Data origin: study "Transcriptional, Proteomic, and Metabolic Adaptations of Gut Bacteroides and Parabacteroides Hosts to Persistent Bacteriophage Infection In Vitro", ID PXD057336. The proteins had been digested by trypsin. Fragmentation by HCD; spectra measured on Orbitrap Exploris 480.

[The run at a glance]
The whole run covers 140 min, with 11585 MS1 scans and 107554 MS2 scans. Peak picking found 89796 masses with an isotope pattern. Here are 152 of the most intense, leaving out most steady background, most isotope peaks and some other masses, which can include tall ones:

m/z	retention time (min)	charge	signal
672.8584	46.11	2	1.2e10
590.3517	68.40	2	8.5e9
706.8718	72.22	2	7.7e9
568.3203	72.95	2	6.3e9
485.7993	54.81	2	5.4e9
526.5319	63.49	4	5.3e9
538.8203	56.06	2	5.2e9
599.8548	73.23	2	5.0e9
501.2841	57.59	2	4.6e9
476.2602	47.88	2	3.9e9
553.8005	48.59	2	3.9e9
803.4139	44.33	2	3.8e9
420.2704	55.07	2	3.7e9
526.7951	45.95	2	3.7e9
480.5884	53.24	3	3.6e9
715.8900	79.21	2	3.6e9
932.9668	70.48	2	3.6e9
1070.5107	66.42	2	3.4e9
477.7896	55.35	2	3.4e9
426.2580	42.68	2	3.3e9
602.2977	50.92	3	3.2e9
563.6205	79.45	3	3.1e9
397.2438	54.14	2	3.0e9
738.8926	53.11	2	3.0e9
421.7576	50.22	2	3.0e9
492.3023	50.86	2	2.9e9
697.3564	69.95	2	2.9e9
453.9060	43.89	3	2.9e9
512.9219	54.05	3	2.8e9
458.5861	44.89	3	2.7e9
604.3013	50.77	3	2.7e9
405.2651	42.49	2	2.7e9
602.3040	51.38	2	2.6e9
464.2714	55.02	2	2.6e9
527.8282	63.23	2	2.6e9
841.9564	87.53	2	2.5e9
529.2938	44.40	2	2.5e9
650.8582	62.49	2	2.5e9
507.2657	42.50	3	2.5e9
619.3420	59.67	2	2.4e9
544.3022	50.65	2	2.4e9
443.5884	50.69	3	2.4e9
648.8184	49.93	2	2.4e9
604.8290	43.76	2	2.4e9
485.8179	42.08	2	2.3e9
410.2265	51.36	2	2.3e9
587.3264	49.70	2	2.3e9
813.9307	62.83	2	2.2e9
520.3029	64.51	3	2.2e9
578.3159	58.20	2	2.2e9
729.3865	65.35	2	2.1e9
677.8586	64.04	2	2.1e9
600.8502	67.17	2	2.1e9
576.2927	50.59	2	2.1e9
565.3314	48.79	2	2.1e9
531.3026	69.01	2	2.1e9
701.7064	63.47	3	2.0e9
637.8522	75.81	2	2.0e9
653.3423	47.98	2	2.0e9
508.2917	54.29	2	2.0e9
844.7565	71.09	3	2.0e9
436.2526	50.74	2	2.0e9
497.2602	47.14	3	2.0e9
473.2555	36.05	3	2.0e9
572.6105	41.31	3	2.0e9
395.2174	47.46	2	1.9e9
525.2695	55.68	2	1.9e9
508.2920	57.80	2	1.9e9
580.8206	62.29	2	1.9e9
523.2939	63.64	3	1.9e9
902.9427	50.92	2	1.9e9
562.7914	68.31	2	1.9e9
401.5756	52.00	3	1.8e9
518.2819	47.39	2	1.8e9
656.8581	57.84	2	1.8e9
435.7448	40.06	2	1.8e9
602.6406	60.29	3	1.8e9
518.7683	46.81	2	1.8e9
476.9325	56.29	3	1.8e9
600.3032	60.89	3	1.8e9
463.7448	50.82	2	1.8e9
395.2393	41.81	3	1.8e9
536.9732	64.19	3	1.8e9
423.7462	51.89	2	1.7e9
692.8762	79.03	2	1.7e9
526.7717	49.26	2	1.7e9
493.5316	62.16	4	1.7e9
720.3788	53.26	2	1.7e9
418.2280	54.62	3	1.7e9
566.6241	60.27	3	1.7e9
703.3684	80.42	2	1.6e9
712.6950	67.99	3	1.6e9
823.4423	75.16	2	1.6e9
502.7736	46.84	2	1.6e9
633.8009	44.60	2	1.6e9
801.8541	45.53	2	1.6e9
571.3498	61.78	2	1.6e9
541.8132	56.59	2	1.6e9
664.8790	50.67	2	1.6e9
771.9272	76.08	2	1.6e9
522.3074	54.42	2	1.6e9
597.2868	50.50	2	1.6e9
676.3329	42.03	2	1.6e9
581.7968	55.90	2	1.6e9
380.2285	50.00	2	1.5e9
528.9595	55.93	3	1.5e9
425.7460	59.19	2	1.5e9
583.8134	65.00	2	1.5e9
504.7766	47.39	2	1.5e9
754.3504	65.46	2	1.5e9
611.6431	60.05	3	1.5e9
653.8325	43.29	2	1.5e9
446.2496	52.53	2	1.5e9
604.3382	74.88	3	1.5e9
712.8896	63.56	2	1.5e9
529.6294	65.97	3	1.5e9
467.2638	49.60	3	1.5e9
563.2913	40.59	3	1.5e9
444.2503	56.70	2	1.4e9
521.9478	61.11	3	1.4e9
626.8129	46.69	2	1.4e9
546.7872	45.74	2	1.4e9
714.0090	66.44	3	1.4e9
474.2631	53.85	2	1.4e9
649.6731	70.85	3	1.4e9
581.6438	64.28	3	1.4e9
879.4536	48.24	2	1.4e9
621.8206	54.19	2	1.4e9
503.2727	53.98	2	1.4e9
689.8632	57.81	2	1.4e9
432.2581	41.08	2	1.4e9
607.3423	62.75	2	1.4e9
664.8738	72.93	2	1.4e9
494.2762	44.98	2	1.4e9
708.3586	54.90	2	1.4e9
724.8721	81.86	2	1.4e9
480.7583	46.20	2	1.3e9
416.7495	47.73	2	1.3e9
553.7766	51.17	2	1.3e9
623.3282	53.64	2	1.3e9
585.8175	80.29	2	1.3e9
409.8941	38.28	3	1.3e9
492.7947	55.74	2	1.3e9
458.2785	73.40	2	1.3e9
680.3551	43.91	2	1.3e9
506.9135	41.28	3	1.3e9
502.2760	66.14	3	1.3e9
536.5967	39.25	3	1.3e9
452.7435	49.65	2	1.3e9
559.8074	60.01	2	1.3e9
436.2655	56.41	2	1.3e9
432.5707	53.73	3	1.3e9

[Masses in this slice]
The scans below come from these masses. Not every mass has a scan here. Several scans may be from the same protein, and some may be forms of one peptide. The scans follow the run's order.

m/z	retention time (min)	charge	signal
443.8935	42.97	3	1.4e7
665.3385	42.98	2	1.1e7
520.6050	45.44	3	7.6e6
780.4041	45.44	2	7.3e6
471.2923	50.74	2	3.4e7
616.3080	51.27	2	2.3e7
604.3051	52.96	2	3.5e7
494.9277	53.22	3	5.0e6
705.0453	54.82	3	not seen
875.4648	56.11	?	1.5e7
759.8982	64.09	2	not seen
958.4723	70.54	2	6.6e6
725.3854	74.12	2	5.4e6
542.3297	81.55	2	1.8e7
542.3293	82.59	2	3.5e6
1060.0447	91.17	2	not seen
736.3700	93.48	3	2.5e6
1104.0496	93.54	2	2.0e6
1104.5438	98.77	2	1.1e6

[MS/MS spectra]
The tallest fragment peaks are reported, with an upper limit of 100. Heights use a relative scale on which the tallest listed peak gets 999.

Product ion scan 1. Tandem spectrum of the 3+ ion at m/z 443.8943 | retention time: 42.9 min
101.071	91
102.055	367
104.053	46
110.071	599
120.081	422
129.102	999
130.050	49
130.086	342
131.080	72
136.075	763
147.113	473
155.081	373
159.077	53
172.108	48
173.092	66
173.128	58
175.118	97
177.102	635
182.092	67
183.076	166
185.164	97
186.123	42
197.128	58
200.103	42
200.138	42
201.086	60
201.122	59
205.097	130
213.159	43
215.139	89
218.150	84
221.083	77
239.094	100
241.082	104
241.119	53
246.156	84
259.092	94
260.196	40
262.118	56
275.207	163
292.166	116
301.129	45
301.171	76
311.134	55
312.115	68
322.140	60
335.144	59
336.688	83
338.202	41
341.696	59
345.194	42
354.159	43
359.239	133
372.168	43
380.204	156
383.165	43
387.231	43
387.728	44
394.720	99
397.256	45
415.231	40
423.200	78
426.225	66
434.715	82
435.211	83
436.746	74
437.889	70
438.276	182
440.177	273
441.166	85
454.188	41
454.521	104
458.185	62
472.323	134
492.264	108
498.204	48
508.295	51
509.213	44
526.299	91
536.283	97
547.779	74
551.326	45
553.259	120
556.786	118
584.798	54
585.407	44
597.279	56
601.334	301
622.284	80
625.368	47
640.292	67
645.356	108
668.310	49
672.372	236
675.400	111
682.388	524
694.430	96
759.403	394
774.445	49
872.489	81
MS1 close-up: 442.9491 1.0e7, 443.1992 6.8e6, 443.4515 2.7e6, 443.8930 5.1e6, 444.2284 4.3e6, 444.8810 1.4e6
Sequence: QAEELSAYYKK, probability 0.99
Fragment annotation:
| m/z | ion |
|---|---|
| 101.071 | a(1) |
| 102.055 | Imm-E |
| 129.102 | y(1)-H2O |
| 130.086 | y(1)-NH3 |
| 136.075 | Imm-Y |
| 147.113 | y(1) |
| 172.108 | a(2) |
| 182.092 | b(2)-H2O |
| 183.076 | b(2)-NH3 |
| 200.103 | b(2) |
| 275.207 | y(2) |
| 301.171 | y(4) 2+ |
| 311.134 | b(3)-H2O |
| 312.115 | b(3)-NH3 |
| 322.140 | int. SAY |
| 336.688 | y(5) 2+ |
| 380.204 | y(6) 2+ |
| 436.746 | y(7) 2+ |
| 437.889 | parent-H2O 3+ |
| 440.177 | b(4)-H2O |
| 441.166 | b(4)-NH3 |
| 458.185 | b(4) |
| 492.264 | y(8)-H2O 2+ |
| 553.259 | b(5)-H2O |
| 556.786 | y(9)-H2O 2+ |
| 601.334 | y(4) |
| 640.292 | b(6)-H2O |
| 672.372 | y(5) |
| 759.403 | y(6) |
| 872.489 | y(7) |

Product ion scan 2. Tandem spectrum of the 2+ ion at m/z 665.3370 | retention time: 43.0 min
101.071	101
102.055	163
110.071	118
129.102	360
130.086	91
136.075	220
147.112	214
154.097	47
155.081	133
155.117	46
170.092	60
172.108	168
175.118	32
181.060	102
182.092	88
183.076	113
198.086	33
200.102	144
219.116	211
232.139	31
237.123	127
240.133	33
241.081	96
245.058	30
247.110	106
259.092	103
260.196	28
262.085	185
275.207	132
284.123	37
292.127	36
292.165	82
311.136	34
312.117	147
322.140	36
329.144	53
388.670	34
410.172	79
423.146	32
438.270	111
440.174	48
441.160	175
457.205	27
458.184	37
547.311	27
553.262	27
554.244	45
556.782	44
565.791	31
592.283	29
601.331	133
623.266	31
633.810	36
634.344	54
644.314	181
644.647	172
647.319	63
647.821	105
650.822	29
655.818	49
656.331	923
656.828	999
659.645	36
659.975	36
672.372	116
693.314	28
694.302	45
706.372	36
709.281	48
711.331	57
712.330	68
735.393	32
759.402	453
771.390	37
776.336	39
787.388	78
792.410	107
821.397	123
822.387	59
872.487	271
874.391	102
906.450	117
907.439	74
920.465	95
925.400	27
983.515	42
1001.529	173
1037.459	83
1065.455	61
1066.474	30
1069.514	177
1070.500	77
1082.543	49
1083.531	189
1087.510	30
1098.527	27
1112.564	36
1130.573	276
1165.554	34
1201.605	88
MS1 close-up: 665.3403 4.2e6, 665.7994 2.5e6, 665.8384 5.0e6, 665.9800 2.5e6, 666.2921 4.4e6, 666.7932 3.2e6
The same neutral mass as scan 1, at another charge and at about the same time. The peaks in common include scan 1's b(2), b(4), y(1), y(2), y(4), y(5), y(6) and y(7).
Sequence: QAEELSAYYKK, probability 0.99
Fragment annotation:
| m/z | ion |
|---|---|
| 101.071 | a(1) |
| 102.055 | Imm-E |
| 129.102 | y(1)-H2O |
| 130.086 | y(1)-NH3 |
| 136.075 | Imm-Y |
| 147.112 | y(1) |
| 172.108 | a(2) |
| 182.092 | b(2)-H2O |
| 183.076 | b(2)-NH3 |
| 200.102 | b(2) |
| 241.081 | int. EE-H2O |
| 259.092 | int. EE |
| 275.207 | y(2) |
| 292.165 | int. YK |
| 311.136 | b(3)-H2O |
| 312.117 | b(3)-NH3 |
| 322.140 | int. SAY |
| 329.144 | b(3) |
| 438.270 | y(3) |
| 440.174 | b(4)-H2O |
| 441.160 | b(4)-NH3 |
| 458.184 | b(4) |
| 553.262 | b(5)-H2O |
| 554.244 | b(5)-NH3 |
| 556.782 | y(9)-H2O 2+ |
| 565.791 | y(9) 2+ |
| 592.283 | b(10) 2+ |
| 601.331 | y(4) |
| 656.331 | parent-H2O 2+ |
| 656.828 | parent-NH3 2+ |
| 672.372 | y(5) |
| 711.331 | b(7)-H2O |
| 759.402 | y(6) |
| 872.487 | y(7) |
| 874.391 | b(8)-H2O |
| 983.515 | y(8)-H2O |
| 1001.529 | y(8) |
| 1037.459 | b(9)-H2O |
| 1112.564 | y(9)-H2O |
| 1130.573 | y(9) |
| 1165.554 | b(10)-H2O |
| 1201.605 | y(10) |
Likely interfering peptide: NM[Oxidation]YNGTSGTELK (2+, m/z 665.80): y(2) 260.196, b(2) 262.085, y(5) 547.311, y(6) 634.344, y(8) 792.410, y(9) 906.450, y(10) 1069.514

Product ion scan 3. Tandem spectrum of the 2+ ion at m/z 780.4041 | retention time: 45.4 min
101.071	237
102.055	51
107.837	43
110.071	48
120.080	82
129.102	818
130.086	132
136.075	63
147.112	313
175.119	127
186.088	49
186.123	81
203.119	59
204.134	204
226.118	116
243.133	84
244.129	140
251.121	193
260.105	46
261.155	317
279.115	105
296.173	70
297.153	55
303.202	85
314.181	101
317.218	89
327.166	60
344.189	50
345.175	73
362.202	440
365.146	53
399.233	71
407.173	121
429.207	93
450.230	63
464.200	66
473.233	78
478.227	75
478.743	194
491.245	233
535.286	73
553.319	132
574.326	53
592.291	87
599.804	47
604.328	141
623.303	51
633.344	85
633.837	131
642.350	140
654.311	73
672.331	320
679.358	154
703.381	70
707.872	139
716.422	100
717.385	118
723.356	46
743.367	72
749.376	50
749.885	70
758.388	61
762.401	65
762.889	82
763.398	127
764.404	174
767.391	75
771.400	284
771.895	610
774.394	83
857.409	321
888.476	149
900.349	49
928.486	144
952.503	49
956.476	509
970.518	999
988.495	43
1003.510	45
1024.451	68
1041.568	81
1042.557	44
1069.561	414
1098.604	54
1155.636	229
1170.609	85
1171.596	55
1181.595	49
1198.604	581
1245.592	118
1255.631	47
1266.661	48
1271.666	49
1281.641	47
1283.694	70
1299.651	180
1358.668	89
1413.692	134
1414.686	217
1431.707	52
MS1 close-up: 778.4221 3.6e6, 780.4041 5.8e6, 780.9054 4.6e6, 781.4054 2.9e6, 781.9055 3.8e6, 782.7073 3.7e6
Sequence: RLETGDANVLETNK, probability 0.99
Fragment annotation:
| m/z | ion |
|---|---|
| 102.055 | Imm-E |
| 129.102 | y(1)-H2O |
| 130.086 | y(1)-NH3 |
| 147.112 | y(1) |
| 186.088 | int. AN |
| 243.133 | int. LE |
| 244.129 | y(2)-NH3 |
| 261.155 | y(2) |
| 344.189 | y(3)-H2O |
| 345.175 | y(3)-NH3 |
| 362.202 | y(3) |
| 399.233 | b(3) |
| 429.207 | b(8) 2+ |
| 473.233 | y(4)-H2O |
| 478.743 | b(9) 2+ |
| 491.245 | y(4) |
| 535.286 | b(10) 2+ |
| 599.804 | b(11) 2+ |
| 604.328 | y(5) |
| 672.331 | b(6) |
| 743.367 | b(7) |
| 771.400 | parent-H2O 2+ |
| 771.895 | parent-NH3 2+ |
| 857.409 | b(8) |
| 888.476 | y(8) |
| 928.486 | a(9) |
| 956.476 | b(9) |
| 1003.510 | y(9) |
| 1041.568 | a(10) |
| 1069.561 | b(10) |
| 1170.609 | a(11) |
| 1198.604 | b(11) |
| 1281.641 | b(12)-H2O |
| 1299.651 | b(12) |
| 1413.692 | b(13) |
| 1414.686 | b(13) 13C |

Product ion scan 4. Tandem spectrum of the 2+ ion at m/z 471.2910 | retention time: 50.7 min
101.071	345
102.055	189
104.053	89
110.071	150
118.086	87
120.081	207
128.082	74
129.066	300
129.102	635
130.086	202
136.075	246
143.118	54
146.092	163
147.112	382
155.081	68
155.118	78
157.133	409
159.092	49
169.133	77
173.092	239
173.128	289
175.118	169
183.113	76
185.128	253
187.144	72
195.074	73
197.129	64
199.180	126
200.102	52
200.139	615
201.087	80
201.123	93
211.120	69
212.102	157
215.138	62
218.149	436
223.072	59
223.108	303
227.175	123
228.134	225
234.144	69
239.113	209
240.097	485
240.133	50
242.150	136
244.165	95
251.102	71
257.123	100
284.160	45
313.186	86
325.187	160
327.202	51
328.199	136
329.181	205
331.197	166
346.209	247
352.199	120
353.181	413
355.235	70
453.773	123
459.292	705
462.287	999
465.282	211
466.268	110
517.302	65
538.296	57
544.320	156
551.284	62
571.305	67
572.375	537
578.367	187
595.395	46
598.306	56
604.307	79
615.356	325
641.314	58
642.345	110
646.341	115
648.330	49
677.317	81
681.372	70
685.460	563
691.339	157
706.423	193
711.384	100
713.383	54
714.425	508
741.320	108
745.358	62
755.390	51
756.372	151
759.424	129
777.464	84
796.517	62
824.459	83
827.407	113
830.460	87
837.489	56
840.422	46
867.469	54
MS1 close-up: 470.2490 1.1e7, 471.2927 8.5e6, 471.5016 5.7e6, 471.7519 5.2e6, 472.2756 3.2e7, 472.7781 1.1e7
Sequence: QQLLLQAK, probability 0.99
Fragment annotation:
| m/z | ion |
|---|---|
| 101.071 | a(1) |
| 129.102 | y(1)-H2O |
| 130.086 | y(1)-NH3 |
| 147.112 | y(1) |
| 200.139 | y(2)-H2O |
| 201.123 | y(2)-NH3 |
| 218.149 | y(2) |
| 239.113 | b(2)-H2O |
| 240.097 | b(2)-NH3 |
| 257.123 | b(2) |
| 313.186 | int. LQA |
| 328.199 | y(3)-H2O |
| 329.181 | y(3)-NH3 |
| 346.209 | y(3) |
| 352.199 | b(3)-H2O |
| 353.181 | b(3)-NH3 |
| 355.235 | int. QLL |
| 459.292 | y(4) |
| 462.287 | parent-H2O 2+ |
| 465.282 | b(4)-H2O |
| 466.268 | b(4)-NH3 |
| 572.375 | y(5) |
| 578.367 | b(5)-H2O |
| 685.460 | y(6) |
| 706.423 | b(6)-H2O |
| 777.464 | b(7)-H2O |

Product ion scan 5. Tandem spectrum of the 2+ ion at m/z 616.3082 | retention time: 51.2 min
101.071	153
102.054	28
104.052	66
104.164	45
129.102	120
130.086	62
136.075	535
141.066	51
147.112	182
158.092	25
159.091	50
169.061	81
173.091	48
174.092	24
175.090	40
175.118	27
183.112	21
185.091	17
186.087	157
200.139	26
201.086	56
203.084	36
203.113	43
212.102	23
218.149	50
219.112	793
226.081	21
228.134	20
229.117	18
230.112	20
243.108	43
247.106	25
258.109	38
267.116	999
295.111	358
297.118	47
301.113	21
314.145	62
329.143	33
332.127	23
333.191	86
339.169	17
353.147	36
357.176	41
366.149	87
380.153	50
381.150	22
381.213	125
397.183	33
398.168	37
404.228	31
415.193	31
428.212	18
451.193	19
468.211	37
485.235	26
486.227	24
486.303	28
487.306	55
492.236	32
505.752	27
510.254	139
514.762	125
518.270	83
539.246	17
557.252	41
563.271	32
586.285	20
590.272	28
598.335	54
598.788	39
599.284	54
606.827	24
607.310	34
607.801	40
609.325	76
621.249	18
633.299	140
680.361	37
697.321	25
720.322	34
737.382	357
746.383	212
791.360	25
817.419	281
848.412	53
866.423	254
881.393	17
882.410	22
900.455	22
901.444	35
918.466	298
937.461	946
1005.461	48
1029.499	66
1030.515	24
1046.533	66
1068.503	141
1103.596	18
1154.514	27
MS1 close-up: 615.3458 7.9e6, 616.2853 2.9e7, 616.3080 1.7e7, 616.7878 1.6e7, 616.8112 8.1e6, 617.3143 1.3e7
Sequence: ANQTALDNAWK, probability 0.99
Fragment annotation:
| m/z | ion |
|---|---|
| 101.071 | Imm-Q |
| 129.102 | y(1)-H2O |
| 130.086 | y(1)-NH3 |
| 147.112 | y(1) |
| 158.092 | a(2) |
| 159.091 | Imm-W |
| 169.061 | b(2)-NH3 |
| 186.087 | b(2) |
| 297.118 | b(3)-NH3 |
| 301.113 | int. DNA |
| 314.145 | b(3) |
| 333.191 | y(2) |
| 397.183 | b(4)-H2O |
| 398.168 | b(4)-NH3 |
| 404.228 | y(3) |
| 415.193 | b(4) |
| 486.227 | b(5) |
| 514.762 | y(9)-H2O 2+ |
| 518.270 | y(4) |
| 633.299 | y(5) |
| 697.321 | b(7)-NH3 |
| 746.383 | y(6) |
| 817.419 | y(7) |
| 900.455 | y(8)-H2O |
| 901.444 | y(8)-NH3 |
| 918.466 | y(8) |
| 1029.499 | y(9)-NH3 |
| 1046.533 | y(9) |
Likely interfering peptide: YMAEGAVEYAK (2+, m/z 616.28): y(2) 218.149, b(2) 295.111, b(3) 366.149, y(3) 381.213, y(4) 510.254, y(5) 609.325, y(6) 680.361, y(7) 737.382, y(8) 866.423, y(9) 937.461, y(10) 1068.503

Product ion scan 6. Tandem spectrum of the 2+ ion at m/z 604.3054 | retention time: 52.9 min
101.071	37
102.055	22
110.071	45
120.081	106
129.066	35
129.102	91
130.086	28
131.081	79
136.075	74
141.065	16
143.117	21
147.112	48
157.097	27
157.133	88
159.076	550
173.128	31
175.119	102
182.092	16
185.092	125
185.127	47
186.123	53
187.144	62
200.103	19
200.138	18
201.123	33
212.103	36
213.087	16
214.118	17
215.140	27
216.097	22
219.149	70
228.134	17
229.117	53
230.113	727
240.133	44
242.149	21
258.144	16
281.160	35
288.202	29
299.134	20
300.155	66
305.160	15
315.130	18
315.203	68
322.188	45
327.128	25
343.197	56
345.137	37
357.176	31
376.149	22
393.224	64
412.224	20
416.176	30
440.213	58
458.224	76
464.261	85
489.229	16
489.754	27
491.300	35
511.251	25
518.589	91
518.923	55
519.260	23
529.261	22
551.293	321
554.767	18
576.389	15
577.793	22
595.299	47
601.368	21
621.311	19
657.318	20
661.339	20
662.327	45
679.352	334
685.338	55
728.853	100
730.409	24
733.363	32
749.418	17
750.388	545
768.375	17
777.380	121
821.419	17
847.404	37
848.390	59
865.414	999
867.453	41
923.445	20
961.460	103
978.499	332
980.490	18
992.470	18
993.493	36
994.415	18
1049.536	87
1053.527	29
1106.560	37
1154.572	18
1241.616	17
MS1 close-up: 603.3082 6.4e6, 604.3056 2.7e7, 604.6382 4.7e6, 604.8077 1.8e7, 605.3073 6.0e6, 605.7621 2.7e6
Sequence: TGALDAQSAAFR, probability 0.99
Fragment annotation:
| m/z | ion |
|---|---|
| 101.071 | Imm-Q |
| 120.081 | Imm-F |
| 129.066 | int. GA |
| 131.081 | a(2) |
| 141.065 | b(2)-H2O |
| 157.133 | int. AL-CO |
| 159.076 | b(2) |
| 175.119 | y(1) |
| 185.127 | int. AL |
| 200.103 | int. AQ |
| 201.123 | int. LD-CO |
| 212.103 | b(3)-H2O |
| 216.097 | int. QS |
| 229.117 | int. LD |
| 230.113 | b(3) |
| 242.149 | int. GAL |
| 300.155 | int. ALD |
| 305.160 | y(2)-NH3 |
| 315.130 | int. DAQ |
| 315.203 | a(4) |
| 322.188 | y(2) |
| 343.197 | b(4) |
| 357.176 | int. GALD |
| 393.224 | y(3) |
| 440.213 | b(5)-H2O |
| 458.224 | b(5) |
| 464.261 | y(4) |
| 489.754 | y(9) 2+ |
| 511.251 | b(6)-H2O |
| 529.261 | b(6) |
| 551.293 | y(5) |
| 595.299 | parent-H2O 2+ |
| 657.318 | b(7) |
| 661.339 | y(6)-H2O |
| 662.327 | y(6)-NH3 |
| 679.352 | y(6) |
| 733.363 | y(7)-NH3 |
| 750.388 | y(7) |
| 847.404 | y(8)-H2O |
| 848.390 | y(8)-NH3 |
| 865.414 | y(8) |
| 978.499 | y(9) |
| 1049.536 | y(10) |
| 1106.560 | y(11) |
Likely interfering peptide: ASVPSGASTGEHEALELR (3+, m/z 604.30): b(3) 258.144, y(2) 288.202, y(5) 601.368, y(6) 730.409, y(9) 1053.527, y(10) 1154.572, y(11) 1241.616

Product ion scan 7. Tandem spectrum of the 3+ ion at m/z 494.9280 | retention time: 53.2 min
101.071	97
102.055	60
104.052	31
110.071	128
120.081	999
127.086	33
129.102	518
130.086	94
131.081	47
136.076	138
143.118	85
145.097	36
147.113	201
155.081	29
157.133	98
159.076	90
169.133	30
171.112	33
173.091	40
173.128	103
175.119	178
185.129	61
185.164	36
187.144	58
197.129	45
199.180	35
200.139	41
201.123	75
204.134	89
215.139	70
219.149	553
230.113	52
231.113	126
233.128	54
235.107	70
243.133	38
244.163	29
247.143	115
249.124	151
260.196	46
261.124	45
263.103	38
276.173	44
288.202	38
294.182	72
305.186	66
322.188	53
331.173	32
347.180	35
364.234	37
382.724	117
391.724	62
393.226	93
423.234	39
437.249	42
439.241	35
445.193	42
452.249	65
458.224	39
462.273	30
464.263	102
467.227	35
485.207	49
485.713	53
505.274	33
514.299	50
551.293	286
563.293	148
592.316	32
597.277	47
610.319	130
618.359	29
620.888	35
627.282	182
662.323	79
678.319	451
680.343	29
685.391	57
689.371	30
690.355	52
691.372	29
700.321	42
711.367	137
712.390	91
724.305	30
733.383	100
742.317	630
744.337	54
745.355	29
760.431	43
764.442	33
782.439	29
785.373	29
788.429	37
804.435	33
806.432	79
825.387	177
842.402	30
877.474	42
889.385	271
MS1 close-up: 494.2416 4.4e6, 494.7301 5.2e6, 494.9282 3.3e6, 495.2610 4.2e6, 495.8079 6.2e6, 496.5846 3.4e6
Relative to scan 6, the neutral mass is about 275.17 Da heavier. Recurring here: scan 6's y(1), y(2), y(3), y(4) and y(5). Moved by the same mass: scan 6's b(3) to 505.274 (b(5) here), b(4) to 618.359 (b(6) here), b(5) to 733.383 (b(7) here), b(6) to 804.435 (b(8) here).
Sequence: FKTGALDAQSAAFR, probability 0.99
Fragment annotation:
| m/z | ion |
|---|---|
| 101.071 | Imm-Q |
| 120.081 | Imm-F |
| 175.119 | y(1) |
| 230.113 | int. TGA |
| 276.173 | b(2) |
| 322.188 | y(2) |
| 331.173 | y(6)-H2O 2+ |
| 393.226 | y(3) |
| 458.224 | b(9)-NH3 2+ |
| 464.263 | y(4) |
| 505.274 | b(5) |
| 551.293 | y(5) |
| 618.359 | b(6) |
| 662.323 | y(6)-NH3 |
| 733.383 | b(7) |
| 804.435 | b(8) |

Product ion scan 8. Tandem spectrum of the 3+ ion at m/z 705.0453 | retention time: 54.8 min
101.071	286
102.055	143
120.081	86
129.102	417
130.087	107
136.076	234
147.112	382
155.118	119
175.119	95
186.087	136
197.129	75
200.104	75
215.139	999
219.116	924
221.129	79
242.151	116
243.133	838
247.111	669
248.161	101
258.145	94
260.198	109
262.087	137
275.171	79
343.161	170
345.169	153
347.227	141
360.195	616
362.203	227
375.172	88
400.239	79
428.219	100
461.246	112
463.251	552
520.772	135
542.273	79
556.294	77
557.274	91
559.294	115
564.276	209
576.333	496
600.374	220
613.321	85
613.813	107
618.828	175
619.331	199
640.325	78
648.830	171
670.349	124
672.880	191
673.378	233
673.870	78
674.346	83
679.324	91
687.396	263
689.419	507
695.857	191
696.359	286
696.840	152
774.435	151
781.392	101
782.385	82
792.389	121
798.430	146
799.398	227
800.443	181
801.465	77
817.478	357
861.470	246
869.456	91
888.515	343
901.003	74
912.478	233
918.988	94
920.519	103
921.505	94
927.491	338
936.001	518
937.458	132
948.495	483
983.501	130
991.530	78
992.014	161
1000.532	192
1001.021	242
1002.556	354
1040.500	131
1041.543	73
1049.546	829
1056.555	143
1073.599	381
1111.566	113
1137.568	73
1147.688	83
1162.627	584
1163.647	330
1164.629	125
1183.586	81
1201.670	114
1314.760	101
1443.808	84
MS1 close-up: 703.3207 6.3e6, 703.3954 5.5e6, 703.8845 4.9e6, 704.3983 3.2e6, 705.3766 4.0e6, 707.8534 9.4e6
Sequence: IEANNKELQANAQLITSQK, probability 0.99
Fragment annotation:
| m/z | ion |
|---|---|
| 101.071 | Imm-Q |
| 102.055 | Imm-E |
| 129.102 | y(1)-H2O |
| 130.087 | y(1)-NH3 |
| 147.112 | y(1) |
| 186.087 | int. AN |
| 200.104 | int. QA |
| 215.139 | a(2) |
| 242.151 | int. LQ |
| 243.133 | b(2) |
| 258.145 | y(2)-NH3 |
| 275.171 | y(2) |
| 362.203 | y(3) |
| 400.239 | y(7)-H2O 2+ |
| 428.219 | b(4) |
| 463.251 | y(4) |
| 520.772 | b(9) 2+ |
| 556.294 | b(10) 2+ |
| 576.333 | y(5) |
| 613.321 | b(11) 2+ |
| 640.325 | b(12)-NH3 2+ |
| 648.830 | b(12) 2+ |
| 670.349 | b(6) |
| 689.419 | y(6) |
| 781.392 | b(7)-H2O |
| 799.398 | b(7) |
| 800.443 | y(7)-NH3 |
| 817.478 | y(7) |
| 888.515 | y(8) |
| 912.478 | b(8) |
| 927.491 | y(17)-NH3 2+ |
| 936.001 | y(17) 2+ |
| 991.530 | y(18)-H2O 2+ |
| 992.014 | y(18)-NH3 2+ |
| 1000.532 | y(18) 2+ |
| 1002.556 | y(9) |
| 1056.555 | y(10)-NH3 |
| 1073.599 | y(10) |
| 1111.566 | b(10) |
| 1201.670 | y(11) |
| 1314.760 | y(12) |
Likely interfering peptide: M[Oxidation]VLTSSSSPGVSLK (2+, m/z 704.87): b(2) 247.111, y(2) 260.198, y(3) 347.227, b(3) 360.195, b(4) 461.246, y(6) 600.374, y(8) 774.435, y(9) 861.470, y(10) 948.495, y(11) 1049.546, y(12) 1162.627

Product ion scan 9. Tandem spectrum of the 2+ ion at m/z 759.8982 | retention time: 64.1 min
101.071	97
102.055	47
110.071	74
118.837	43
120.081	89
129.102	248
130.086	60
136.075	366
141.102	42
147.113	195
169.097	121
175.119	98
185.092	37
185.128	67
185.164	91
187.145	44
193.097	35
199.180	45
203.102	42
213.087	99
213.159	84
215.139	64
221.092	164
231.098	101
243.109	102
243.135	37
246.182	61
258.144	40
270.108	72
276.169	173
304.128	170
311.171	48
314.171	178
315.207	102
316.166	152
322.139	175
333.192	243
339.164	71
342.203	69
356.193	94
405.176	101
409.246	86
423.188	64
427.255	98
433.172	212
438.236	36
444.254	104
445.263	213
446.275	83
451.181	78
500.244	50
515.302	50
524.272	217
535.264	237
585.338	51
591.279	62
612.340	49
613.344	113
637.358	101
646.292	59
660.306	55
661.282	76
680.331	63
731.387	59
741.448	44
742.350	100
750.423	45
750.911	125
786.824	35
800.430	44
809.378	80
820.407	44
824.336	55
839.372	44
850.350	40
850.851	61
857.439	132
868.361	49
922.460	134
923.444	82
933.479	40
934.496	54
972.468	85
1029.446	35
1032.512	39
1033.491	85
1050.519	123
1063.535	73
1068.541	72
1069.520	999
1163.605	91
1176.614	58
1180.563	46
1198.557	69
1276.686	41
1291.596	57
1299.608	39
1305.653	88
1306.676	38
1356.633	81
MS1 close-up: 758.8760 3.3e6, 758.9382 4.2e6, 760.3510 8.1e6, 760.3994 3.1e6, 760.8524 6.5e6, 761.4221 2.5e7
Sequence: QNLLQLENQYQK, probability 0.99
Fragment annotation:
| m/z | ion |
|---|---|
| 101.071 | a(1) |
| 102.055 | Imm-E |
| 129.102 | y(1)-H2O |
| 130.086 | y(1)-NH3 |
| 136.075 | Imm-Y |
| 147.113 | y(1) |
| 243.109 | b(2) |
| 258.144 | y(2)-NH3 |
| 339.164 | b(3)-NH3 |
| 356.193 | b(3) |
| 438.236 | y(3) |
| 680.331 | y(5) |
| 809.378 | y(6) |
| 922.460 | y(7) |
| 1032.512 | y(8)-H2O |
| 1033.491 | y(8)-NH3 |
| 1050.519 | y(8) |
| 1163.605 | y(9) |
| 1276.686 | y(10) |
Likely interfering peptide: YGTEPDGYINYVK (2+, m/z 759.86): b(2) 221.092, y(2) 246.182, b(3) 322.139, y(3) 409.246, b(4) 451.181, y(9) 1068.541

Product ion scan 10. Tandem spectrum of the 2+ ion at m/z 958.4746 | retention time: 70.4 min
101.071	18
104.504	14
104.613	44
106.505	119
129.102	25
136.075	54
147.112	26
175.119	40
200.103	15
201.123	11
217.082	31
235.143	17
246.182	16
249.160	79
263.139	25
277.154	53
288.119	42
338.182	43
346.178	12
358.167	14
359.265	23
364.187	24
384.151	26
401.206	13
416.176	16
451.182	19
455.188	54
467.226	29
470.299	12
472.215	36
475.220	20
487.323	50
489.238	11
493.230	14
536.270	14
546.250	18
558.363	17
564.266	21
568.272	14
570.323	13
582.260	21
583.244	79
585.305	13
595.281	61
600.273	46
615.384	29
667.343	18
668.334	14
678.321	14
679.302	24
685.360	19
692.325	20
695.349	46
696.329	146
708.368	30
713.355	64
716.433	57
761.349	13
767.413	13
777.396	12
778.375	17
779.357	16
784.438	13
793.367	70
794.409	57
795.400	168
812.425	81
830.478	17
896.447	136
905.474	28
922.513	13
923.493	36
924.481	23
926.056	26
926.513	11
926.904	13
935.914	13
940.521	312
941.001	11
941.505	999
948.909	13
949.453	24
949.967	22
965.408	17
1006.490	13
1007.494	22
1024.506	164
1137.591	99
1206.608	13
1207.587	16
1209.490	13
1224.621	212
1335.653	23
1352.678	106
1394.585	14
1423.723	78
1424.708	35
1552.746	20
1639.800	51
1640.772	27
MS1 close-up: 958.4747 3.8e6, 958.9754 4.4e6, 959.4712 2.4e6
Sequence: LYSEAQSLQTSIQEYR, probability 0.99
Fragment annotation:
| m/z | ion |
|---|---|
| 101.071 | Imm-Q |
| 136.075 | Imm-Y |
| 175.119 | y(1) |
| 249.160 | a(2) |
| 277.154 | b(2) |
| 288.119 | int. SEA |
| 338.182 | y(2) |
| 346.178 | b(3)-H2O |
| 364.187 | b(3) |
| 416.176 | int. SEAQ |
| 451.182 | int. YSEA |
| 467.226 | y(3) |
| 475.220 | b(4)-H2O |
| 493.230 | b(4) |
| 536.270 | a(5) |
| 546.250 | b(5)-H2O |
| 564.266 | b(5) |
| 595.281 | y(4) |
| 668.334 | y(11)-NH3 2+ |
| 692.325 | b(6) |
| 708.368 | y(5) |
| 761.349 | b(7)-H2O |
| 777.396 | y(6)-H2O |
| 778.375 | y(6)-NH3 |
| 779.357 | b(7) |
| 795.400 | y(6) |
| 896.447 | y(7) |
| 949.967 | parent-NH3 2+ |
| 1006.490 | y(8)-H2O |
| 1024.506 | y(8) |
| 1137.591 | y(9) |
| 1206.608 | y(10)-H2O |
| 1207.587 | y(10)-NH3 |
| 1224.621 | y(10) |
| 1335.653 | y(11)-NH3 |
| 1352.678 | y(11) |
| 1423.723 | y(12) |
| 1639.800 | y(14) |

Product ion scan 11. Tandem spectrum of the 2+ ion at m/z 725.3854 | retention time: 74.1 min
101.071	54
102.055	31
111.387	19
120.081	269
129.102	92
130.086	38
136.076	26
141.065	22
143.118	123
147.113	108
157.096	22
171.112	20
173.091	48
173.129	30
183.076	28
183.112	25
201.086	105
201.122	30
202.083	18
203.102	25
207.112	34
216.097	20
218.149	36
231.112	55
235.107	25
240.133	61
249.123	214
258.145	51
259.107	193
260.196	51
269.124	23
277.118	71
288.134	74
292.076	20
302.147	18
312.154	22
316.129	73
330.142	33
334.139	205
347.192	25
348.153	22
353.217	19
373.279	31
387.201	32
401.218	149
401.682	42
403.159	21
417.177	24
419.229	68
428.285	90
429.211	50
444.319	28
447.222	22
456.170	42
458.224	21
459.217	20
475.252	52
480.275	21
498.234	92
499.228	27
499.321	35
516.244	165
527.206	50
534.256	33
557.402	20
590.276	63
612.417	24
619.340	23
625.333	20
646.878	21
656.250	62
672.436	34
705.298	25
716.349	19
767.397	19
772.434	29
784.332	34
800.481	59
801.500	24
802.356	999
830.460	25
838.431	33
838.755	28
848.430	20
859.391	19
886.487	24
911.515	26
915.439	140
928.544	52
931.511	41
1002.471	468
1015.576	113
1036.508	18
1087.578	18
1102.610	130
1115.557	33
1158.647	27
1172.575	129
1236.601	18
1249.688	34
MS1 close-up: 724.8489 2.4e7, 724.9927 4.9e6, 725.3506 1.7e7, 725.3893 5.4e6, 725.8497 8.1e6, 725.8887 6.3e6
Sequence: EAFSSQQDLALLK, probability 0.99
Fragment annotation:
| m/z | ion |
|---|---|
| 101.071 | Imm-Q |
| 102.055 | a(1) |
| 120.081 | Imm-F |
| 129.102 | y(1)-H2O |
| 130.086 | y(1)-NH3 |
| 147.113 | y(1) |
| 173.091 | a(2) |
| 183.076 | b(2)-H2O |
| 201.086 | b(2) |
| 260.196 | y(2) |
| 330.142 | b(3)-H2O |
| 348.153 | b(3) |
| 373.279 | y(3) |
| 417.177 | b(4)-H2O |
| 444.319 | y(4) |
| 557.402 | y(5) |
| 625.333 | y(11) 2+ |
| 672.436 | y(6) |
| 800.481 | y(7) |
| 911.515 | y(8)-NH3 |
| 928.544 | y(8) |
| 1015.576 | y(9) |
| 1102.610 | y(10) |
| 1172.575 | b(11)-H2O |
| 1249.688 | y(11) |
Likely interfering peptide: EFGISIPDDQAEK (2+, m/z 724.85): b(2) 277.118, b(3) 334.139, y(3) 347.192, b(4) 447.222, y(4) 475.252, b(5) 534.256, y(5) 590.276, y(6) 705.298, y(7) 802.356, y(8) 915.439, y(9) 1002.471, y(10) 1115.557

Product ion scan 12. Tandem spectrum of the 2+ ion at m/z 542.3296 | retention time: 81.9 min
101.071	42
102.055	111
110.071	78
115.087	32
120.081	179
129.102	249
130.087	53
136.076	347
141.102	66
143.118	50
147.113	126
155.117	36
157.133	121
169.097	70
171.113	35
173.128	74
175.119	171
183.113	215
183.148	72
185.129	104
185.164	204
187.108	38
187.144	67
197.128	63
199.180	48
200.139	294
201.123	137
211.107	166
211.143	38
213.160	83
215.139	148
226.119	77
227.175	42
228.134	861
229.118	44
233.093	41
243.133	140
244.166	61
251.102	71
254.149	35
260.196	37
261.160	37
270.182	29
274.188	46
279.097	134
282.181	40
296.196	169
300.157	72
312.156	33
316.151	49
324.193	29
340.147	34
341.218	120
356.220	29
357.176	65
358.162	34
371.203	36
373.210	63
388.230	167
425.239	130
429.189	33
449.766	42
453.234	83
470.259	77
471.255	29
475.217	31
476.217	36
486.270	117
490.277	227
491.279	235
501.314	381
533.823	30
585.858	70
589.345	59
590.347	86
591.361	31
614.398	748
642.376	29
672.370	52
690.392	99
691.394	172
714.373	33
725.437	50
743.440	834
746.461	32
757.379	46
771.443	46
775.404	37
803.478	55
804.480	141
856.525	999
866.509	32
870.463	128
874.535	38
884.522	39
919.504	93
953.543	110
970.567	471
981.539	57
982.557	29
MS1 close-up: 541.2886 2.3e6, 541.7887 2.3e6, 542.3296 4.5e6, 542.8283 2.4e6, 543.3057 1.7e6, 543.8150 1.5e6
Sequence: INLELLNVR, probability 0.99
Fragment annotation:
| m/z | ion |
|---|---|
| 102.055 | Imm-E |
| 175.119 | y(1) |
| 199.180 | int. LL-CO |
| 200.139 | a(2) |
| 211.107 | b(2)-NH3 |
| 215.139 | int. LE-CO |
| 227.175 | int. LL |
| 228.134 | b(2) |
| 243.133 | int. LE |
| 274.188 | y(2) |
| 324.193 | b(3)-NH3 |
| 341.218 | b(3) |
| 356.220 | int. LEL |
| 357.176 | int. NLE |
| 371.203 | y(3)-NH3 |
| 388.230 | y(3) |
| 453.234 | b(4)-NH3 |
| 470.259 | b(4) |
| 501.314 | y(4) |
| 614.398 | y(5) |
| 725.437 | y(6)-H2O |
| 743.440 | y(6) |
| 856.525 | y(7) |
| 953.543 | y(8)-NH3 |
| 970.567 | y(8) |

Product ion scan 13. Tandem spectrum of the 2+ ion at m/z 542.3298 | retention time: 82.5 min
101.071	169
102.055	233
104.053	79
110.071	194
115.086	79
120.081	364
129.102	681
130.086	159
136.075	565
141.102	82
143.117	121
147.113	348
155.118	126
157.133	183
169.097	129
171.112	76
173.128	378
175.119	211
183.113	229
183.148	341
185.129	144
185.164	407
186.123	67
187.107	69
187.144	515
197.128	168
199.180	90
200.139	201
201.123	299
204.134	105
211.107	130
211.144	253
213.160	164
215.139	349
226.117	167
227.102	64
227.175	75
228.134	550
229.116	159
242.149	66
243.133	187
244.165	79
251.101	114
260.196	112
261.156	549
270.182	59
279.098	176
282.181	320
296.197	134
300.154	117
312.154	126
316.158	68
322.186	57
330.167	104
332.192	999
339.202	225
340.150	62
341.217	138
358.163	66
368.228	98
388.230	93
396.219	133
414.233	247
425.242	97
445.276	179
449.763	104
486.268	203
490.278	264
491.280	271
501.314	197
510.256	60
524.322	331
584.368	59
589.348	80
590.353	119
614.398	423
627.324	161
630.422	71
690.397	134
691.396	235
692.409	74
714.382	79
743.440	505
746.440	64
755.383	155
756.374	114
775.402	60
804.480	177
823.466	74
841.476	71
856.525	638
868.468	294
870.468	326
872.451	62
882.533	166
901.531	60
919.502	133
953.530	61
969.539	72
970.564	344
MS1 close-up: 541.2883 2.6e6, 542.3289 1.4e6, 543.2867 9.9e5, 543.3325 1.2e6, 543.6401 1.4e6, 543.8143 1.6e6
Same precursor as scan 12. The peaks in common include scan 12's b(3), y(1), y(3), y(4), y(5), y(6), y(7) and y(8).
Sequence: INLELLNVR, probability 0.99
Fragment annotation:
| m/z | ion |
|---|---|
| 102.055 | Imm-E |
| 175.119 | y(1) |
| 200.139 | a(2) |
| 211.107 | b(2)-NH3 |
| 228.134 | b(2) |
| 341.217 | b(3) |
| 388.230 | y(3) |
| 501.314 | y(4) |
| 614.398 | y(5) |
| 743.440 | y(6) |
| 856.525 | y(7) |
| 970.564 | y(8) |

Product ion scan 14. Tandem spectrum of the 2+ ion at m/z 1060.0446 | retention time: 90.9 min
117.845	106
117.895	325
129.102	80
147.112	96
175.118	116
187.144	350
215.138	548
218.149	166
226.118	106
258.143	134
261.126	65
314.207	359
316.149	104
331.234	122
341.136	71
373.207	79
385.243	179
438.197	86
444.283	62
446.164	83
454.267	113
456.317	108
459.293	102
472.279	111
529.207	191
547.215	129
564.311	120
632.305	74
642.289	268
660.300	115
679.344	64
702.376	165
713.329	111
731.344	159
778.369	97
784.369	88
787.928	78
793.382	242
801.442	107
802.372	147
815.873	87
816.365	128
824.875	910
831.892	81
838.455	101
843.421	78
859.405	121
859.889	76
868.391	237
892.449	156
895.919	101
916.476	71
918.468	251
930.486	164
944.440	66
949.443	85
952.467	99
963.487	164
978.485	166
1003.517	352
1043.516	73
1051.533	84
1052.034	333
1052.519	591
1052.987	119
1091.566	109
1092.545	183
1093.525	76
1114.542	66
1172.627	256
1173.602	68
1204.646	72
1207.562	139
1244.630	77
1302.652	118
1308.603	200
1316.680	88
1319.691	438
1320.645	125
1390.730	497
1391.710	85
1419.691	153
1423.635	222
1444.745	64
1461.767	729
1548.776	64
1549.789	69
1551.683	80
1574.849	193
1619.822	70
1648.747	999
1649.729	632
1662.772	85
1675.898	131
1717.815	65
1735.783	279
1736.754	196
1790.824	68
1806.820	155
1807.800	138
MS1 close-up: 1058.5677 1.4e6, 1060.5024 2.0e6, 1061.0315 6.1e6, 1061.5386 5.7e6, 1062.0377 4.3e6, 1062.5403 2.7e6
Sequence: SEVLAADQTLLSLSSESAAAR, probability 0.90
Fragment annotation:
| m/z | ion |
|---|---|
| 175.118 | y(1) |
| 316.149 | b(3) |
| 778.369 | y(8) |
| 978.485 | y(10) |
| 1051.533 | parent-NH3 2+ |
| 1091.566 | y(11) |
| 1204.646 | y(12) |
| 1548.776 | y(15) |
| 1549.789 | y(15) 13C |
| 1619.822 | y(16) |
Likely interfering peptide: TIVASPQDTDEAVNDFLER (2+, m/z 1060.51): b(2) 215.138, b(3) 314.207, b(4) 385.243, b(5) 472.279, y(4) 564.311, y(5) 679.344, y(6) 793.382, y(7) 892.449, y(8) 963.487, y(10) 1207.562, y(11) 1308.603, y(12) 1423.635, y(13) 1551.683, y(14) 1648.747, y(15) 1735.783, y(16) 1806.820

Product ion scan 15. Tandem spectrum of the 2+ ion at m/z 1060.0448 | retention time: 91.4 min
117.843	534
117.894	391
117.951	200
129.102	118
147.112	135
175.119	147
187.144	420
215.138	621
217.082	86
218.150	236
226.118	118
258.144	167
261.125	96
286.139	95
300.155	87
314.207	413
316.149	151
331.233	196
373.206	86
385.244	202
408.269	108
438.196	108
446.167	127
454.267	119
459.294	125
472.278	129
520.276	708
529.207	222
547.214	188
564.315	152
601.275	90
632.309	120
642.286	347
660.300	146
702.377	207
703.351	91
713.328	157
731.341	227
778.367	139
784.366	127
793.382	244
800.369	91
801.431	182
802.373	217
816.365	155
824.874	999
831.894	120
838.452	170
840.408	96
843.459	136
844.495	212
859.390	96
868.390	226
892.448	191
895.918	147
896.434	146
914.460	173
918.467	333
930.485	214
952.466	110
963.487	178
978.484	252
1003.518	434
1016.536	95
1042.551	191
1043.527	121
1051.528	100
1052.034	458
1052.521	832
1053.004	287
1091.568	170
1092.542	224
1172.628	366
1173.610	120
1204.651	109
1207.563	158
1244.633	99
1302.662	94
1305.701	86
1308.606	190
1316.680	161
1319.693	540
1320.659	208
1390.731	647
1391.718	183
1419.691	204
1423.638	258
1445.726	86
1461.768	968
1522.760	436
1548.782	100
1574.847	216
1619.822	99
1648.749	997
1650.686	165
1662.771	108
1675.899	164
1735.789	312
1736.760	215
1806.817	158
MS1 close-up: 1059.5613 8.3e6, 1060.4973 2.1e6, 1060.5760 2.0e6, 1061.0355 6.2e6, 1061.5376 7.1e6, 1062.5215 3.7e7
Same precursor as scan 14 and at about the same time. The peaks in common include that scan's b(3), y(1), y(8), y(10), y(11), y(12), y(15) and y(16).
Sequence: SEVLAADQTLLSLSSESAAAR, probability 0.90
Fragment annotation:
| m/z | ion |
|---|---|
| 175.119 | y(1) |
| 217.082 | b(2) |
| 316.149 | b(3) |
| 778.367 | y(8) |
| 978.484 | y(10) |
| 1016.536 | y(20) 2+ |
| 1051.528 | parent-NH3 2+ |
| 1091.568 | y(11) |
| 1204.651 | y(12) |
| 1305.701 | y(13) |
| 1548.782 | y(15) |
| 1619.822 | y(16) |

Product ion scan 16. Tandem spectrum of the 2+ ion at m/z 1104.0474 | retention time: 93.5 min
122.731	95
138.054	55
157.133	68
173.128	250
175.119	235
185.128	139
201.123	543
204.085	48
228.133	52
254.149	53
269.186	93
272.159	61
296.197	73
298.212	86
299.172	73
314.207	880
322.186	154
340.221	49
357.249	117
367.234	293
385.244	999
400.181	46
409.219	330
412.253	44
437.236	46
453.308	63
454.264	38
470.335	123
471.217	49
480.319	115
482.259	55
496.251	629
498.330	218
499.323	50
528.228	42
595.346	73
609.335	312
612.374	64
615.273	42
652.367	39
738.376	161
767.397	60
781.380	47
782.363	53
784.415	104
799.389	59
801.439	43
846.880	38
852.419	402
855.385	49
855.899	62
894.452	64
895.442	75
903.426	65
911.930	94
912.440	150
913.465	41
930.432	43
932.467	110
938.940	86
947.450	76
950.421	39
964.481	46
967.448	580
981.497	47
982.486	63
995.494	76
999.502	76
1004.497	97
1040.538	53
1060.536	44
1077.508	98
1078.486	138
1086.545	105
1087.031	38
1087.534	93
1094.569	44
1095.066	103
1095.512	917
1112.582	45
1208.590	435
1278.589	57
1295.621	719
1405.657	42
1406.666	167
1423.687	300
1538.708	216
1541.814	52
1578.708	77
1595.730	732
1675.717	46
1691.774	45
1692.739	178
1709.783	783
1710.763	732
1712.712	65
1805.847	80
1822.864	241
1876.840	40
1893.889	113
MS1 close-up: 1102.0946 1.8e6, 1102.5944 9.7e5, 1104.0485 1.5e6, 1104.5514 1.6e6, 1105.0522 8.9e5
Sequence: SLLALNGDQSLQDNELSSFR, probability 0.99
Fragment annotation:
| m/z | ion |
|---|---|
| 157.133 | int. LA-CO |
| 173.128 | a(2) |
| 175.119 | y(1) |
| 185.128 | int. LA |
| 201.123 | b(2) |
| 228.133 | int. LN |
| 296.197 | b(3)-H2O |
| 298.212 | int. LLA |
| 299.172 | int. ALN |
| 314.207 | b(3) |
| 322.186 | y(2) |
| 357.249 | a(4) |
| 367.234 | b(4)-H2O |
| 385.244 | b(4) |
| 400.181 | int. LNGD |
| 409.219 | y(3) |
| 412.253 | int. LALN |
| 470.335 | a(5) |
| 471.217 | int. LQDN |
| 480.319 | b(5)-H2O |
| 496.251 | y(4) |
| 498.330 | b(5) |
| 595.346 | b(6)-NH3 |
| 609.335 | y(5) |
| 612.374 | b(6) |
| 652.367 | b(7)-NH3 |
| 738.376 | y(6) |
| 767.397 | b(8)-NH3 |
| 784.415 | b(8) |
| 846.880 | y(15)-NH3 2+ |
| 852.419 | y(7) |
| 855.385 | y(15) 2+ |
| 903.426 | y(16)-NH3 2+ |
| 911.930 | y(16) 2+ |
| 938.940 | y(17)-NH3 2+ |
| 947.450 | y(17) 2+ |
| 950.421 | y(8)-NH3 |
| 967.448 | y(8) |
| 981.497 | b(10)-H2O |
| 982.486 | b(10)-NH3 |
| 999.502 | b(10) |
| 1060.536 | y(19) 2+ |
| 1078.486 | y(9)-NH3 |
| 1095.512 | y(9) |
| 1208.590 | y(10) |
| 1278.589 | y(11)-NH3 |
| 1295.621 | y(11) |
| 1405.657 | y(12)-H2O |
| 1423.687 | y(12) |
| 1538.708 | y(13) |
| 1578.708 | y(14)-NH3 |
| 1595.730 | y(14) |
| 1691.774 | y(15)-H2O |
| 1692.739 | y(15)-NH3 |
| 1709.783 | y(15) |
| 1822.864 | y(16) |
| 1893.889 | y(17) |

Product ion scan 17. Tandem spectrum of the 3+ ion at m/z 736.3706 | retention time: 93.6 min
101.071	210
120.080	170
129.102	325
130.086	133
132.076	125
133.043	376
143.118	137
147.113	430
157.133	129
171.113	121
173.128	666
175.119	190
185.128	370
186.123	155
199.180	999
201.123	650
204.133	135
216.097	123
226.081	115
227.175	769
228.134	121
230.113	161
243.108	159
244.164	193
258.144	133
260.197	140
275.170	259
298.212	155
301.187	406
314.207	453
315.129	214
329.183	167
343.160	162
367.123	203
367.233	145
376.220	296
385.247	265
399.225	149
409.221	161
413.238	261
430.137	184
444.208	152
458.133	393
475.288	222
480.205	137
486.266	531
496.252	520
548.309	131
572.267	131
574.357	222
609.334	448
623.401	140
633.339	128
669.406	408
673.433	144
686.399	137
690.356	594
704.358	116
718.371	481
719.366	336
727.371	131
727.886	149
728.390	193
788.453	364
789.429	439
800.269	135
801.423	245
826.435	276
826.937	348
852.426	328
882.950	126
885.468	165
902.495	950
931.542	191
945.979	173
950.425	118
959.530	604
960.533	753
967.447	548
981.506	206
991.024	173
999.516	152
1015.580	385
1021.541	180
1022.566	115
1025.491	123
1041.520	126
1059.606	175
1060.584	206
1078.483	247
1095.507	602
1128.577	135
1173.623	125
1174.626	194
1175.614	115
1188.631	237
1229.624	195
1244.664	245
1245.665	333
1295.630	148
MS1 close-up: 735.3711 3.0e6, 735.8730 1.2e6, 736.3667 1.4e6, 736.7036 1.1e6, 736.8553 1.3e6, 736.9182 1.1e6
Same neutral mass as scan 16, at another charge and at about the same time. Recurring here: that scan's y(1), y(3), y(4), y(5), y(7), y(8), y(9) and y(11).
Sequence: SLLALNGDQSLQDNELSSFR, probability 0.99
Fragment annotation:
| m/z | ion |
|---|---|
| 101.071 | Imm-Q |
| 120.080 | Imm-F |
| 173.128 | a(2) |
| 175.119 | y(1) |
| 201.123 | b(2) |
| 314.207 | b(3) |
| 329.183 | int. QSL |
| 367.233 | b(4)-H2O |
| 385.247 | b(4) |
| 409.221 | y(3) |
| 444.208 | int. DQSL |
| 496.252 | y(4) |
| 609.334 | y(5) |
| 669.406 | b(7) |
| 852.426 | y(7) |
| 950.425 | y(8)-NH3 |
| 967.447 | y(8) |
| 981.506 | b(10)-H2O |
| 999.516 | b(10) |
| 1078.483 | y(9)-NH3 |
| 1095.507 | y(9) |
| 1295.630 | y(11) |
Likely interfering peptide: LLADVGLVGFPNAGK (2+, m/z 735.92): y(1) 147.113, y(2) 204.133, b(2) 227.175, y(3) 275.170, b(3) 298.212, b(4) 413.238, y(5) 486.266, y(6) 633.339, y(7) 690.356, y(8) 789.429, y(10) 959.530, y(12) 1173.623, y(13) 1244.664

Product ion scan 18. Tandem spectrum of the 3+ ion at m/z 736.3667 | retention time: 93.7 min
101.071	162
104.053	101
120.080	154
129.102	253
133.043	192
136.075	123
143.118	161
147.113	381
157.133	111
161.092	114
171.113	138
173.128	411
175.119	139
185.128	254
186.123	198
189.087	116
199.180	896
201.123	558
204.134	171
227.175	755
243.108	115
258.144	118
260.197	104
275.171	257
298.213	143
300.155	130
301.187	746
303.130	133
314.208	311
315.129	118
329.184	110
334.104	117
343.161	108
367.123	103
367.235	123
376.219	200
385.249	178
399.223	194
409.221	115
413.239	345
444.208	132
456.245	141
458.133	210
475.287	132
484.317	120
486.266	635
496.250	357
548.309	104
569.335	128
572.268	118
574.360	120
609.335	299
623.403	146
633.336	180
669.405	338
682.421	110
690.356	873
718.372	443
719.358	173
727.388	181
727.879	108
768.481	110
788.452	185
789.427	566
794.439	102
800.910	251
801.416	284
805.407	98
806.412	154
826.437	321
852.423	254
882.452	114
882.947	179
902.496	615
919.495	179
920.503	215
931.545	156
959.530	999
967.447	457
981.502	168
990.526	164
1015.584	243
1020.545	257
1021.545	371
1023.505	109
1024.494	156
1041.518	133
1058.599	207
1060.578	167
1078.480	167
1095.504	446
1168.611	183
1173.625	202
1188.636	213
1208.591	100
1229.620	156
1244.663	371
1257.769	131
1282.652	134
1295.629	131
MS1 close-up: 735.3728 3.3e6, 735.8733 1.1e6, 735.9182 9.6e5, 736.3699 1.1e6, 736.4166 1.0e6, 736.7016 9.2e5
The same neutral mass as scan 16, at another charge and at about the same time. Recurring here: that scan's y(3), y(4), y(5), y(7), y(8), y(9), y(10) and y(11).
Sequence: SLLALNGDQSLQDNELSSFR, probability 0.99
Fragment annotation:
| m/z | ion |
|---|---|
| 101.071 | Imm-Q |
| 120.080 | Imm-F |
| 173.128 | a(2) |
| 175.119 | y(1) |
| 201.123 | b(2) |
| 314.208 | b(3) |
| 367.235 | b(4)-H2O |
| 385.249 | b(4) |
| 409.221 | y(3) |
| 496.250 | y(4) |
| 609.335 | y(5) |
| 852.423 | y(7) |
| 967.447 | y(8) |
| 981.502 | b(10)-H2O |
| 1078.480 | y(9)-NH3 |
| 1095.504 | y(9) |
| 1208.591 | y(10) |
| 1295.629 | y(11) |
Likely interfering peptide: LLADVGLVGFPNAGK (2+, m/z 735.92): y(1) 147.113, y(2) 204.134, b(2) 227.175, y(3) 275.171, b(3) 298.213, b(4) 413.239, y(5) 486.266, y(6) 633.336, y(7) 690.356, y(8) 789.427, y(10) 959.530, y(11) 1058.599, y(12) 1173.625, y(13) 1244.663

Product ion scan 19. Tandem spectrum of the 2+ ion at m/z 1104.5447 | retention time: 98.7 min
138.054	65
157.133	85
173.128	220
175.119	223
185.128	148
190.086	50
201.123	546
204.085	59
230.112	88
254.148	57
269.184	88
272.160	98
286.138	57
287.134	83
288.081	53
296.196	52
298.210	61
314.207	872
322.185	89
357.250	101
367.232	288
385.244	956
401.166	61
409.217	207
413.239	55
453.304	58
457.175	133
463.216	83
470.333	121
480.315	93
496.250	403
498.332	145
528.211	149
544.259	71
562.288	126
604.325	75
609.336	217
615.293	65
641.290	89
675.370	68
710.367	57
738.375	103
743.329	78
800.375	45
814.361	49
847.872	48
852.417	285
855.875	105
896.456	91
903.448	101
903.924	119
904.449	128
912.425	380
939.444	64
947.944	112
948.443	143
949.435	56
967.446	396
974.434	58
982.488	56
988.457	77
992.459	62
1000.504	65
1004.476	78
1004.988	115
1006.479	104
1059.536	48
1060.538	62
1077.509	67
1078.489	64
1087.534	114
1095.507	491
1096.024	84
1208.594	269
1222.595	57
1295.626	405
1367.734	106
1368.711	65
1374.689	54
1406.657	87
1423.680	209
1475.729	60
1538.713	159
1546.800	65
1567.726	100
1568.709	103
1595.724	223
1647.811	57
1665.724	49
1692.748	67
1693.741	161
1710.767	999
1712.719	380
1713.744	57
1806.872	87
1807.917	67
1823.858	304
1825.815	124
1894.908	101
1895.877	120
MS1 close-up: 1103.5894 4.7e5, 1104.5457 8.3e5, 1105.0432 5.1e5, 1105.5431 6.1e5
Relative to scan 17, the neutral mass is about 0.98 Da heavier. Shared peaks include scan 17's y(1), y(3), y(4), y(5), y(7), y(8), y(9) and y(11). Shifted by that mass: scan 17's b(10) to 1000.504.
Sequence: SLLALN[Deamidated]GDQSLQDNELSSFR, probability 0.99
Fragment annotation:
| m/z | ion |
|---|---|
| 157.133 | int. LA-CO |
| 173.128 | a(2) |
| 175.119 | y(1) |
| 185.128 | int. LA |
| 201.123 | b(2) |
| 286.138 | int. LN[Deamidated]G |
| 288.081 | int. N[Deamidated]GD |
| 296.196 | b(3)-H2O |
| 298.210 | int. LLA |
| 314.207 | b(3) |
| 322.185 | y(2) |
| 357.250 | a(4) |
| 367.232 | b(4)-H2O |
| 385.244 | b(4) |
| 401.166 | int. LN[Deamidated]GD |
| 409.217 | y(3) |
| 413.239 | int. LALN[Deamidated] |
| 470.333 | a(5) |
| 480.315 | b(5)-H2O |
| 496.250 | y(4) |
| 498.332 | b(5) |
| 609.336 | y(5) |
| 738.375 | y(6) |
| 852.417 | y(7) |
| 855.875 | y(15) 2+ |
| 903.924 | y(16)-NH3 2+ |
| 912.425 | y(16) 2+ |
| 939.444 | y(17)-NH3 2+ |
| 947.944 | y(17) 2+ |
| 948.443 | y(17) 2+ 13C |
| 949.435 | y(8)-H2O |
| 967.446 | y(8) |
| 982.488 | b(10)-H2O |
| 1000.504 | b(10) |
| 1004.476 | y(18) 2+ |
| 1077.509 | y(9)-H2O |
| 1078.489 | y(9)-NH3 |
| 1095.507 | y(9) |
| 1096.024 | parent-NH3 2+ |
| 1208.594 | y(10) |
| 1295.626 | y(11) |
| 1406.657 | y(12)-NH3 |
| 1423.680 | y(12) |
| 1538.713 | y(13) |
| 1595.724 | y(14) |
| 1692.748 | y(15)-H2O |
| 1693.741 | y(15)-NH3 |
| 1710.767 | y(15) |
| 1823.858 | y(16) |
| 1894.908 | y(17) |

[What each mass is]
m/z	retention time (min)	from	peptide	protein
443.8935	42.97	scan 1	QAEELSAYYKK	TolC family protein (A0AAQ0LJM1)
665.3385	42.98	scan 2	QAEELSAYYKK	TolC family protein (A0AAQ0LJM1)
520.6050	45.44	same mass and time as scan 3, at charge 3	RLETGDANVLETNK	TolC family protein (A0AAQ0LJM1)
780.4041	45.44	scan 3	RLETGDANVLETNK	TolC family protein (A0AAQ0LJM1)
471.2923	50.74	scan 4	QQLLLQAK	TolC family protein (A0AAQ0LJM1)
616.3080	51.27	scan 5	ANQTALDNAWK	TolC family protein (A0AAQ0LJM1)
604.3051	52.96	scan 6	TGALDAQSAAFR	TolC family protein (A0AAQ0LJM1)
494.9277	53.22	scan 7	FKTGALDAQSAAFR	TolC family protein (A0AAQ0LJM1)
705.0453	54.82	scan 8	IEANNKELQANAQLITSQK	TolC family protein (A0AAQ0LJM1)
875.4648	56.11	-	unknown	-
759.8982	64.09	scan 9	QNLLQLENQYQK	TolC family protein (A0AAQ0LJM1)
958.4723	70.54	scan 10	LYSEAQSLQTSIQEYR	TolC family protein (A0AAQ0LJM1)
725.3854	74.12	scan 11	EAFSSQQDLALLK	TolC family protein (A0AAQ0LJM1)
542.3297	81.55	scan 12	INLELLNVR	TolC family protein (A0AAQ0LJM1)
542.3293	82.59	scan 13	INLELLNVR	TolC family protein (A0AAQ0LJM1)
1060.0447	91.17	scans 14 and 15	SEVLAADQTLLSLSSESAAAR	TolC family protein (A0AAQ0LJM1)
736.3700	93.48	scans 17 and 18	SLLALNGDQSLQDNELSSFR	TolC family protein (A0AAQ0LJM1)
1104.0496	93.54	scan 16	SLLALNGDQSLQDNELSSFR	TolC family protein (A0AAQ0LJM1)
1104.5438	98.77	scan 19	SLLALN[Deamidated]GDQSLQDNELSSFR	TolC family protein (A0AAQ0LJM1)

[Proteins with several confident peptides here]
- Scans 1, 2, 3, 4, 5, 6, 7, 8, 9, 10, 11, 12, 13, 14, 15, 16, 17, 18 and 19: 13 peptides of TolC family protein (DWX27_21245, A0AAQ0LJM1, Bacteroides intestinalis). These scans cover residues 32-50, 103-124, 146-179, 184-214, 233-253, 327-355 and 380-391 of its 401 residues.